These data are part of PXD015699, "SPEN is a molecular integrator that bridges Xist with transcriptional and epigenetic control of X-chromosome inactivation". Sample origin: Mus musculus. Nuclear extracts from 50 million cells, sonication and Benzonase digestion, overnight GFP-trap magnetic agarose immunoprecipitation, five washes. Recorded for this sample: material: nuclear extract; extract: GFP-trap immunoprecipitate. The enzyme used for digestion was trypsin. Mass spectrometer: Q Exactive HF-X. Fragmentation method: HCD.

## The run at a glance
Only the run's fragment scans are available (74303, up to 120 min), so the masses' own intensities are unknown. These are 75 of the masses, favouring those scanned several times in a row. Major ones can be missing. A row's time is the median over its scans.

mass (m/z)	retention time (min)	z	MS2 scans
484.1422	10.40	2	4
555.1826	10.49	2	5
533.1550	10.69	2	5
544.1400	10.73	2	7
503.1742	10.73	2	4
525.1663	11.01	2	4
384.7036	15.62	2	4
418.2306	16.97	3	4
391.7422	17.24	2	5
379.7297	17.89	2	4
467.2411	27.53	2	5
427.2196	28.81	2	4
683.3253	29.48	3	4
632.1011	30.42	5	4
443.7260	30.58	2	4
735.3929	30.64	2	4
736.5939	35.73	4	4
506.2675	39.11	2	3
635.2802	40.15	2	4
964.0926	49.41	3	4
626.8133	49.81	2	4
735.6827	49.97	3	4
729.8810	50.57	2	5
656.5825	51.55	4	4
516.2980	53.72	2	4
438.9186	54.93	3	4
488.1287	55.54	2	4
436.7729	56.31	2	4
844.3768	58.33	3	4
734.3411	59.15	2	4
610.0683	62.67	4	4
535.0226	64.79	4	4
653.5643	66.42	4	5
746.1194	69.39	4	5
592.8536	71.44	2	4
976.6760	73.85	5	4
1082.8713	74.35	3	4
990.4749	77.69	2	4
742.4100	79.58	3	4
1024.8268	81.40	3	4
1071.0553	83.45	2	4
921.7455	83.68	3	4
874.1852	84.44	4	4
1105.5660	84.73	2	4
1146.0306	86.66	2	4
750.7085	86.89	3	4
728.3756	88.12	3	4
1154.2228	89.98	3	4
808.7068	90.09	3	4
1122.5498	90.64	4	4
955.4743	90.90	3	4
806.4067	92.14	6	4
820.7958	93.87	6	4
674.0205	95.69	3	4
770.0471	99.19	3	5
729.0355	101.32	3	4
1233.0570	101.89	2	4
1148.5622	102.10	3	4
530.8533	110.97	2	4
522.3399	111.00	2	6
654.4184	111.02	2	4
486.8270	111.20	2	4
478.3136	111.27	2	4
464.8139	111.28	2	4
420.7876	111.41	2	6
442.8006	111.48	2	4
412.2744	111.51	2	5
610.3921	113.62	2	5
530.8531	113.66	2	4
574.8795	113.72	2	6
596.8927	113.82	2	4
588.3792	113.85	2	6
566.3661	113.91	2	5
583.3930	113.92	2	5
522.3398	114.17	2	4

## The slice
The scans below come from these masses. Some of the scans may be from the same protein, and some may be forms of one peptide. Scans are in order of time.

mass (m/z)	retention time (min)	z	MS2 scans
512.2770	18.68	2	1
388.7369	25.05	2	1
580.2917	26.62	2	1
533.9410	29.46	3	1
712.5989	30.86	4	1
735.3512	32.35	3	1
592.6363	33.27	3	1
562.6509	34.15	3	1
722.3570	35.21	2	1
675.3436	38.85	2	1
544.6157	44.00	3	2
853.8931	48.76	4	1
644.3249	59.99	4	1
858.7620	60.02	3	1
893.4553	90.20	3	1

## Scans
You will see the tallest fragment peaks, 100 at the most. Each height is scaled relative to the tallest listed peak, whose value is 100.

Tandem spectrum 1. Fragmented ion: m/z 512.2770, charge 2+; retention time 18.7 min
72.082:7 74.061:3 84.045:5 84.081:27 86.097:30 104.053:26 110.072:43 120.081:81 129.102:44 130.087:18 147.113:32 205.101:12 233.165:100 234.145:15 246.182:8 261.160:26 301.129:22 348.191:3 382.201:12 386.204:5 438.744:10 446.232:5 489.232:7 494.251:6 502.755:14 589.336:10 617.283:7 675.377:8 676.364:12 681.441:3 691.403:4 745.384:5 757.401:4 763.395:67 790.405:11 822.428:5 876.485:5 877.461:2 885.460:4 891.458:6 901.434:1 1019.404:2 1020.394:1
Fragment ions: 147.113 -> y1; 589.336 -> y5; 676.364 -> y6; 763.395 -> y7; 382.201 -> y7^2; 876.485 -> y8; 438.744 -> y8^2; 261.160 -> b2; 348.191 -> b3; 129.102 -> y1-H2O; 130.087 -> y1-NH3; 386.204 -> y3-H2O; 745.384 -> y7-H2O; 233.165 -> a2; 84.045 -> Imm-E-H2O; 84.081 -> Imm-K-NH3; 86.097 -> Imm-L/I; 120.081 -> Imm-F
Call: FLSSGKEQK
Match confidence: secure
Source protein: Death-inducer obliterator 1 (Dido1, Q8C9B9)

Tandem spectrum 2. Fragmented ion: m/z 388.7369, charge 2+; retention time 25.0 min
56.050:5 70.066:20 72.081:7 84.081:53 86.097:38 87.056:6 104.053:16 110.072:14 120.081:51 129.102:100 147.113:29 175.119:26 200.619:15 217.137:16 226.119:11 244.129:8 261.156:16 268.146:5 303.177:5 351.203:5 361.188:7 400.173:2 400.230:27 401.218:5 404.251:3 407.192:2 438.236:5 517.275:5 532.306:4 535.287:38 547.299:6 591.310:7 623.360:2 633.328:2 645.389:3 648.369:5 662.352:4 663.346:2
Fragment ions: 147.113 -> y1; 351.203 -> y3; 438.236 -> y4; 535.287 -> y5; 268.146 -> y5^2; 648.369 -> y6; 129.102 -> y1-H2O; 517.275 -> y5-H2O; 70.066 -> Imm-P; 84.081 -> Imm-K-NH3; 86.097 -> Imm-L/I; 120.081 -> Imm-F
Call: KLPSGFK
Match confidence: secure
Source protein: Death-inducer obliterator 1 (Dido1, Q8C9B9)

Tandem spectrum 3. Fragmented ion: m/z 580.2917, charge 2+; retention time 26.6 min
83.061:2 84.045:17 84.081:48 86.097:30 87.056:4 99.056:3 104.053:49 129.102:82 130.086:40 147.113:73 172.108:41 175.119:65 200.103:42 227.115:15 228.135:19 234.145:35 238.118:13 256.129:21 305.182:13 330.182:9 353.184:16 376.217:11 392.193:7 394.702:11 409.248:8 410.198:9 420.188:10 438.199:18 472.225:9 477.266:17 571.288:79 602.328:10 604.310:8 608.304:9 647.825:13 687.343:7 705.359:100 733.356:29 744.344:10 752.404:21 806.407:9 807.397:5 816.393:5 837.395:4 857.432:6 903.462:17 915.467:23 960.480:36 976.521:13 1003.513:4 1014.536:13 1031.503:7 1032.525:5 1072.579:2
Fragment ions: 147.113 -> y1; 234.145 -> y2; 305.182 -> y3; 376.217 -> y4; 477.266 -> y5; 608.304 -> y6; 705.359 -> y7; 353.184 -> y7^2; 806.407 -> y8; 903.462 -> y9; 960.480 -> y10; 200.103 -> b2; 129.102 -> y1-H2O; 130.086 -> y1-NH3; 687.343 -> y7-H2O; 394.702 -> y8-H2O^2; 438.199 -> b5-NH3; 837.395 -> b9-H2O; 172.108 -> a2; 571.288 -> prec-H2O^2; 238.118 -> int. GPT-H2O; 256.129 -> int. GPT; 472.225 -> int. PMTAA; 84.045 -> Imm-Q-NH3; 84.081 -> Imm-K-NH3; 104.053 -> Imm-M
Call: QAGPTPMTAASK
Match confidence: secure
Source protein: Death-inducer obliterator 1 (Dido1, Q8C9B9)

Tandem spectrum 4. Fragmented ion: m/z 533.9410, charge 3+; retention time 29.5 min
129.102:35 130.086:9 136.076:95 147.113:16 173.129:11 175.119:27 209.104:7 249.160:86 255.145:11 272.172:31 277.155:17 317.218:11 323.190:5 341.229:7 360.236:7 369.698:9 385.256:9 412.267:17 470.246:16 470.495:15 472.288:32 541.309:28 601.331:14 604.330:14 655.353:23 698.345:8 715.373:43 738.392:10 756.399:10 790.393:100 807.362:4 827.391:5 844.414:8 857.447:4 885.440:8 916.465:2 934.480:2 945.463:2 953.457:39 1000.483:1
Fragment ions: 175.119 -> y1; 272.172 -> y2; 385.256 -> y3; 472.288 -> y4; 601.331 -> y5; 715.373 -> y6; 844.414 -> y7; 945.463 -> y8; 341.229 -> b3; 412.267 -> b4; 541.309 -> b5; 655.353 -> b6; 756.399 -> b7; 885.440 -> b8; 255.145 -> y2-NH3; 698.345 -> y6-NH3; 827.391 -> y7-NH3; 738.392 -> b7-H2O; 369.698 -> b7-H2O^2; 857.447 -> a8
Call: RLAAENTENESLPR
Match confidence: secure
Source protein: Death-inducer obliterator 1 (Dido1, Q8C9B9)

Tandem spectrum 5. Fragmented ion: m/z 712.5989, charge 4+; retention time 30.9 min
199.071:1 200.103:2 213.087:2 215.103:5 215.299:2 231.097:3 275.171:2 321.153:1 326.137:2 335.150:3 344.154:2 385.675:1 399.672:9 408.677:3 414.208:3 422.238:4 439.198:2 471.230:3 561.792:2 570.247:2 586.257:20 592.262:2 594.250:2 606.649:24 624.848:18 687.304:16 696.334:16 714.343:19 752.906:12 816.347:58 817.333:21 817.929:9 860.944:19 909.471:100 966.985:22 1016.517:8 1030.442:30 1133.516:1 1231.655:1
Fragment ions: 624.848 -> y10^2; 752.906 -> y12^2; 860.944 -> y14^2; 909.471 -> y15^2; 606.649 -> y15^3; 966.985 -> y16^2; 1016.517 -> y17^2; 414.208 -> b4; 471.230 -> b5; 586.257 -> b6; 687.304 -> b7; 344.154 -> b7^2; 816.347 -> b8; 408.677 -> b8^2; 1030.442 -> b10; 1231.655 -> y10-NH3; 335.150 -> b7-H2O^2; 399.672 -> b8-H2O^2; 213.087 -> int. DP; 215.103 -> int. VD; 231.097 -> int. TE; 570.247 -> int. PSEQQ
Call: REGAGDTEVDPSEQQPQQHNLSLRR
Match confidence: probable
Source protein: Death-inducer obliterator 1 (Dido1, Q8C9B9)

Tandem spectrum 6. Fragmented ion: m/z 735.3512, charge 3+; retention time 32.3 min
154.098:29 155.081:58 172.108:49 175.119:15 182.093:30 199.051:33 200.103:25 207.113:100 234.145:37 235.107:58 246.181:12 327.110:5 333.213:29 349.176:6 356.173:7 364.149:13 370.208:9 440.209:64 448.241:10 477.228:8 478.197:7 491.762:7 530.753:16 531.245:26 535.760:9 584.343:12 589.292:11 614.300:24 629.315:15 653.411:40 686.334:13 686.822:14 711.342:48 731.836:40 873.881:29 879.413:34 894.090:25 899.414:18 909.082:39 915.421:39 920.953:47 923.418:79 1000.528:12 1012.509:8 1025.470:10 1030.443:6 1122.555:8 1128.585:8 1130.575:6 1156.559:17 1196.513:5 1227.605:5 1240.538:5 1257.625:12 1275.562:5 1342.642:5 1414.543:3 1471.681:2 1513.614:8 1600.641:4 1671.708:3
Fragment ions: 234.145 -> y2; 349.176 -> y3; 477.228 -> y4; 614.300 -> y5; 711.342 -> y6; 356.173 -> y6^2; 1012.509 -> y9; 1156.559 -> y11; 1342.642 -> y13; 1471.681 -> y14; 920.953 -> y18^2; 235.107 -> b2; 364.149 -> b3; 1275.562 -> b13-H2O; 207.113 -> a2; 370.208 -> int. PSGK
Call: SFEPSGKESVGSTLSPHQDSK
Match confidence: secure
Source protein: Death-inducer obliterator 1 (Dido1, Q8C9B9)

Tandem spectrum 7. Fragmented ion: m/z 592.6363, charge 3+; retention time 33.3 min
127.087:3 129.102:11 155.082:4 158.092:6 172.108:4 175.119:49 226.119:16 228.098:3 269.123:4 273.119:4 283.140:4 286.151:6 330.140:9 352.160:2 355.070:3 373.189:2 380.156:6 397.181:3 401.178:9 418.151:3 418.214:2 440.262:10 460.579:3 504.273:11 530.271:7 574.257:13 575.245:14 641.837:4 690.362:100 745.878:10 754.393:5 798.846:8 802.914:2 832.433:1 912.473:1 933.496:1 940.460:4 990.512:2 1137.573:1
Fragment ions: 175.119 -> y1; 172.108 -> y3^2; 440.262 -> y4; 504.273 -> y9^2; 641.837 -> y11^2; 690.362 -> y12^2; 754.393 -> y13^2; 802.914 -> y14^2; 269.123 -> b4; 397.181 -> b5; 158.092 -> y1-NH3; 990.512 -> y9-NH3; 1137.573 -> y10-NH3; 745.878 -> y13-NH3^2; 380.156 -> b5-NH3; 127.087 -> int. GP-CO; 155.082 -> int. GP; 226.119 -> int. PQ; 283.140 -> int. GPQ; 286.151 -> int. RE; 373.189 -> int. PQF
Call: GGGPQPQFPGQREPAPR
Match confidence: secure
Source protein: Death-inducer obliterator 1 (Dido1, Q8C9B9)

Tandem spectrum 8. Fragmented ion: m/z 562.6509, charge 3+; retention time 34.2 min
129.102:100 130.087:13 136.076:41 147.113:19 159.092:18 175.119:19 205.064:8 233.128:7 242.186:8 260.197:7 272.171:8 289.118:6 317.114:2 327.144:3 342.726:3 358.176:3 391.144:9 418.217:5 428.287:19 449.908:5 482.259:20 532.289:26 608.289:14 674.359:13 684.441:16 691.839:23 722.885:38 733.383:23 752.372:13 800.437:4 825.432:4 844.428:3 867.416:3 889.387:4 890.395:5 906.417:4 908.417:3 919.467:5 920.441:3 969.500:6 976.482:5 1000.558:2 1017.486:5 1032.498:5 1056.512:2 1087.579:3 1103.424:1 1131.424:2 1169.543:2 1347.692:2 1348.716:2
Fragment ions: 147.113 -> y1; 260.197 -> y2; 428.287 -> y4; 684.441 -> y7; 342.726 -> y7^2; 1000.558 -> y10; 674.359 -> y13^2; 449.908 -> y13^3; 722.885 -> y14^2; 482.259 -> y14^3; 242.186 -> b2; 800.437 -> b7; 129.102 -> y1-H2O; 130.087 -> y1-NH3; 358.176 -> int. PPY; 136.076 -> Imm-Y
Call: KLPPYSNMAGAKPAIK
Match confidence: secure
Source protein: Death-inducer obliterator 1 (Dido1, Q8C9B9)

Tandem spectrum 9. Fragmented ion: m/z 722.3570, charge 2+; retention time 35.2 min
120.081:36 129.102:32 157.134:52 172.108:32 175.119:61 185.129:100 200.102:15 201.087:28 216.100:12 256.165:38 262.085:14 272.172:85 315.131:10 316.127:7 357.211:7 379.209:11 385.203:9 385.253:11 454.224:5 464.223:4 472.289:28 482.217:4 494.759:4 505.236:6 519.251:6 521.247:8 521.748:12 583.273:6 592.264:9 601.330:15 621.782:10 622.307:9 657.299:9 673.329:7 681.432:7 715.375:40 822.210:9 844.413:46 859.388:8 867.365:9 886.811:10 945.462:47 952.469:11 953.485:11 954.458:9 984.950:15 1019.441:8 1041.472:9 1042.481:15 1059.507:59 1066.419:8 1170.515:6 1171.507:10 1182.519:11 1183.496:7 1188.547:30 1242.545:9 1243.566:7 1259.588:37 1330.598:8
Compared with scan 4, this peptide measures about 156.10 Da lighter. The peaks in common include that scan's y1, y2, y3, y4, y5, y6, y7 and y8. Moved by the same mass: scan 4's b3 to 185.129 (b2 here), b4 to 256.165 (b3 here), b5 to 385.203 (b4 here).
Fragment ions: 175.119 -> y1; 272.172 -> y2; 385.253 -> y3; 472.289 -> y4; 601.330 -> y5; 715.375 -> y6; 844.413 -> y7; 945.462 -> y8; 1059.507 -> y9; 1188.547 -> y10; 1259.588 -> y11; 185.129 -> b2; 256.165 -> b3; 385.203 -> b4; 1042.481 -> y9-NH3; 521.247 -> y9-H2O^2; 521.748 -> y9-NH3^2; 1242.545 -> y11-NH3; 621.782 -> y11-NH3^2; 657.299 -> y12-NH3^2; 583.273 -> b6-NH3; 157.134 -> a2; 357.211 -> a4; 201.087 -> int. AE; 216.100 -> int. NT; 315.131 -> int. AEN
Call: LAAENTENESLPR
Match confidence: secure
Source protein: Death-inducer obliterator 1 (Dido1, Q8C9B9)

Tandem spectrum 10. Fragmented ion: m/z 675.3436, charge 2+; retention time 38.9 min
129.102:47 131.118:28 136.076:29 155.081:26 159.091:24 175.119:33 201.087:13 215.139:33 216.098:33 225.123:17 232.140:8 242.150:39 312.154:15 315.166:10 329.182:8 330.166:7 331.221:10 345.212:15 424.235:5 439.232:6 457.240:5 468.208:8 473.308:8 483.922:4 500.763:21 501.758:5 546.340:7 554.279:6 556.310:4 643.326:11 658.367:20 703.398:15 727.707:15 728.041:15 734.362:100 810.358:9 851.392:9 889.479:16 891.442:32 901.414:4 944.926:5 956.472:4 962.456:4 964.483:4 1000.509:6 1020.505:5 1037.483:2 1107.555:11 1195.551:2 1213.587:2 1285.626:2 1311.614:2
Fragment ions: 345.212 -> y3; 473.308 -> y4; 703.398 -> y6; 889.479 -> y7; 1107.555 -> y9; 554.279 -> y9^2; 330.166 -> b3; 129.102 -> y1-H2O; 501.758 -> y8-H2O^2; 225.123 -> b2-H2O; 312.154 -> b3-H2O; 215.139 -> a2; 159.091 -> Imm-W
Call: ELSMWTEKPTK
Match confidence: secure
Source protein: Death-inducer obliterator 1 (Dido1, Q8C9B9)

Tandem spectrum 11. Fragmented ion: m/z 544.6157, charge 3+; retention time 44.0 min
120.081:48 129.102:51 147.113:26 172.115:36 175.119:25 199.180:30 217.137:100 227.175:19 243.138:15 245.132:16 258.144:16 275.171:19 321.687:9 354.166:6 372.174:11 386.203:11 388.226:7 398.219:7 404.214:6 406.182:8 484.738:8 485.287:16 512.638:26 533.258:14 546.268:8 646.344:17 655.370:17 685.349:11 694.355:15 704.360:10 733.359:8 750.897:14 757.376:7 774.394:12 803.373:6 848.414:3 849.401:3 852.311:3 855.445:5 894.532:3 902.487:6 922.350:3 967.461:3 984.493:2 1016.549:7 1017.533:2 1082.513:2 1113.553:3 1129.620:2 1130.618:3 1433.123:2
Fragment ions: 147.113 -> y1; 275.171 -> y2; 404.214 -> y3; 533.258 -> y4; 646.344 -> y5; 774.394 -> y6; 902.487 -> y7; 1016.549 -> y8; 1129.620 -> y9; 694.355 -> y11^2; 750.897 -> y12^2; 245.132 -> b2; 129.102 -> y1-H2O; 258.144 -> y2-NH3; 386.203 -> y3-H2O; 757.376 -> y6-NH3; 685.349 -> y11-H2O^2; 217.137 -> a2; 354.166 -> int. LEE-H2O; 372.174 -> int. LEE; 1130.618 -> y9 iso1
Call: MLEELNKQIEEQK
Match confidence: secure
Source protein: Death-inducer obliterator 1 (Dido1, Q8C9B9)

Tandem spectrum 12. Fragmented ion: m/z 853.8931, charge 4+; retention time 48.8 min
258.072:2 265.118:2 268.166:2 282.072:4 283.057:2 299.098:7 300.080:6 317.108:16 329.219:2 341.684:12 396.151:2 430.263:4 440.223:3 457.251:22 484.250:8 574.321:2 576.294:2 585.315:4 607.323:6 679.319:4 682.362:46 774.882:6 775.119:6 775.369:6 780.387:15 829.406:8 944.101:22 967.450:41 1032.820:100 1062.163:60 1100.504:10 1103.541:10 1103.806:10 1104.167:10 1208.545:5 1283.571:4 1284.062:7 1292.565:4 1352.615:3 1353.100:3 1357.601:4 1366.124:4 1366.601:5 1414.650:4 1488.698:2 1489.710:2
Fragment ions: 457.251 -> y4; 585.315 -> y5; 682.362 -> y6; 341.684 -> y6^2; 1488.698 -> y14; 780.387 -> y21^3; 967.450 -> y26^3; 1032.820 -> y28^3; 317.108 -> b3; 1292.565 -> b24^2; 440.223 -> y4-NH3; 299.098 -> b3-H2O; 300.080 -> b3-NH3; 396.151 -> b4-H2O; 1283.571 -> b24-H2O^2; 1284.062 -> b24-NH3^2; 1357.601 -> b25-NH3^2; 268.166 -> int. PVA; 1489.710 -> y14 iso1
Call: NDSPVADMEDSREPQPRPGESTTSFPQPGQR
Match confidence: probable
Source protein: Death-inducer obliterator 1 (Dido1, Q8C9B9)

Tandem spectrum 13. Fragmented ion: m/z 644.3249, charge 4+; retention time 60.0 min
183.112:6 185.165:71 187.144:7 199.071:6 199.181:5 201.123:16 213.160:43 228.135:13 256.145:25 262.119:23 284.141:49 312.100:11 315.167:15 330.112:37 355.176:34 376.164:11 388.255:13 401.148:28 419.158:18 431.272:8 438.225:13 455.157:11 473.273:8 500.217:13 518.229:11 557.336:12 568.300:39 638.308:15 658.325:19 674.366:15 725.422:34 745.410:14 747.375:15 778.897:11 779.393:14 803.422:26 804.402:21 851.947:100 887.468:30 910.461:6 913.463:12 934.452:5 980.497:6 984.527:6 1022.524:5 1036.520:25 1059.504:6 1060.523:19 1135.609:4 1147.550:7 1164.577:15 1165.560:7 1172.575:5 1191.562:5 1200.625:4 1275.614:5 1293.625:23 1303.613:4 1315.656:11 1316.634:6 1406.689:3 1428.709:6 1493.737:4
Fragment ions: 388.255 -> y3; 1022.524 -> y8; 1135.609 -> y9; 803.422 -> y14^2; 851.947 -> y15^2; 568.300 -> y15^3; 887.468 -> y16^2; 980.497 -> y17^2; 419.158 -> b4; 518.229 -> b5; 199.071 -> b2-H2O; 330.112 -> b3-H2O; 401.148 -> b4-H2O; 500.217 -> b5-H2O; 355.176 -> int. PWA
Call: ESMAVPWAPGENAVLRPEHDIQK
Match confidence: probable
Source protein: Death-inducer obliterator 1 (Dido1, Q8C9B9)

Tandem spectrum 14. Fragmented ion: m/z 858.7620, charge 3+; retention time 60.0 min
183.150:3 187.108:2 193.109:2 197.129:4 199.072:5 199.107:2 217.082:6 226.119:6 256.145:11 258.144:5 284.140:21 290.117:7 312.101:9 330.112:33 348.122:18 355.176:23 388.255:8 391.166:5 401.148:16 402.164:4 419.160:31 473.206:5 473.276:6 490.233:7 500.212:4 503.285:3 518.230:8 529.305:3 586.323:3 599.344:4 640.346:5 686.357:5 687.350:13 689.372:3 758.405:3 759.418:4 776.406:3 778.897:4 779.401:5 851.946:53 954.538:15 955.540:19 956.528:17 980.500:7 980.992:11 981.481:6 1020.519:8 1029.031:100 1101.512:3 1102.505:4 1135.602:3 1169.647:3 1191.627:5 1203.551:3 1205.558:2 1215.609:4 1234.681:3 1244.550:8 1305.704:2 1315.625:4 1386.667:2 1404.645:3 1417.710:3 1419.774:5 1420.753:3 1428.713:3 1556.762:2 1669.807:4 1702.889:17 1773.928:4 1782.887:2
The same neutral mass as scan 13, in a different charge state and at about the same time. Shared peaks include that scan's b4, b5, y3, y9, y15^2 and y17^2.
Fragment ions: 388.255 -> y3; 503.285 -> y4; 640.346 -> y5; 1135.602 -> y9; 1234.681 -> y10; 1305.704 -> y11; 1419.774 -> y12; 1702.889 -> y15; 851.946 -> y15^2; 1773.928 -> y16; 980.500 -> y17^2; 1029.031 -> y18^2; 217.082 -> b2; 348.122 -> b3; 419.160 -> b4; 518.230 -> b5; 258.144 -> y2-NH3; 1020.519 -> y18-NH3^2; 199.072 -> b2-H2O; 330.112 -> b3-H2O; 401.148 -> b4-H2O; 500.212 -> b5-H2O; 391.166 -> a4; 490.233 -> a5; 197.129 -> int. VP; 226.119 -> int. APG; 256.145 -> int. PW-CO; 284.140 -> int. PW; 290.117 -> int. SMA; 355.176 -> int. PWA
Call: ESMAVPWAPGENAVLRPEHDIQK
Match confidence: secure
Source protein: Death-inducer obliterator 1 (Dido1, Q8C9B9)

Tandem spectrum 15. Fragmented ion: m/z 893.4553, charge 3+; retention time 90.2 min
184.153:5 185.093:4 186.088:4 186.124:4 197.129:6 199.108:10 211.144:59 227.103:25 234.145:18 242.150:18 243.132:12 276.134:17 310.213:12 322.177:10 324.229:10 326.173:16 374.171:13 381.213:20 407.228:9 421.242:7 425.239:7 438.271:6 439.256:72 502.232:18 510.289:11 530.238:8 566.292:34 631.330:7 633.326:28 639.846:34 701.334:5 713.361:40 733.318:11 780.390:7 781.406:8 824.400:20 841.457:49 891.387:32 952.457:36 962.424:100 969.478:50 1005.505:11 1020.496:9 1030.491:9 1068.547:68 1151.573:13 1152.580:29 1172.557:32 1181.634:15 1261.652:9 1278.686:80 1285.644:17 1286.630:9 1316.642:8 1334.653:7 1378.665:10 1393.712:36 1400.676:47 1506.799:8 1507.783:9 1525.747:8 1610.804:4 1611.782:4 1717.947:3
Fragment ions: 234.145 -> y2; 381.213 -> y3; 566.292 -> y5; 713.361 -> y6; 969.478 -> y8; 1068.547 -> y9; 1181.634 -> y10; 1278.686 -> y11; 639.846 -> y11^2; 1393.712 -> y12; 1506.799 -> y13; 733.318 -> b7; 891.387 -> b9; 962.424 -> b10; 530.238 -> b11^2; 1172.557 -> b12; 1285.644 -> b13; 1400.676 -> b14; 1610.804 -> b16; 824.400 -> y7-NH3; 952.457 -> y8-NH3; 1261.652 -> y11-NH3; 631.330 -> y11-NH3^2; 185.093 -> b4-NH3^2; 186.088 -> int. GQ; 186.124 -> int. KG; 211.144 -> int. PL; 276.134 -> int. QF; 310.213 -> int. PIV; 324.229 -> int. PLL; 326.173 -> int. LDP; 425.239 -> int. DPIV; 438.271 -> int. PIVQ; 439.256 -> int. PLLD
Call: AKGEDTMSAAPLLDPIVQQFGQFSK
Match confidence: secure
Source protein: Death-inducer obliterator 1 (Dido1, Q8C9B9)

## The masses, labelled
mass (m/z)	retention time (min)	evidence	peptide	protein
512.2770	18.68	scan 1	FLSSGKEQK	Dido1
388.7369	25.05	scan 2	KLPSGFK	Dido1
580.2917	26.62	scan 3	QAGPTPMTAASK	Dido1
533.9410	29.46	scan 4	RLAAENTENESLPR	Dido1
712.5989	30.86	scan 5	REGAGDTEVDPSEQQPQQHNLSLRR	Dido1
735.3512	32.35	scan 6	SFEPSGKESVGSTLSPHQDSK	Dido1
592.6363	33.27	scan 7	GGGPQPQFPGQREPAPR	Dido1
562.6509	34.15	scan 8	KLPPYSNMAGAKPAIK	Dido1
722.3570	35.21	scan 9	LAAENTENESLPR	Dido1
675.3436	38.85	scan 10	ELSMWTEKPTK	Dido1
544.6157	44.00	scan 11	MLEELNKQIEEQK	Dido1
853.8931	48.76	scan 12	NDSPVADMEDSREPQPRPGESTTSFPQPGQR	Dido1
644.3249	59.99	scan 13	ESMAVPWAPGENAVLRPEHDIQK	Dido1
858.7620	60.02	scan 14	ESMAVPWAPGENAVLRPEHDIQK	Dido1
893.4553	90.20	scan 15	AKGEDTMSAAPLLDPIVQQFGQFSK	Dido1

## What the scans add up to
- Scans 1, 2, 3, 4, 5, 6, 7, 8, 9, 10, 11, 12, 13, 14 and 15: 14 peptides of Death-inducer obliterator 1 (Dido1, Q8C9B9). These scans cover residues 37-61, 425-433, 570-592, 612-623, 763-773, 1322-1367, 1470-1482, 1560-1573, 1609-1631 and 1724-1771 of its 2256 residues.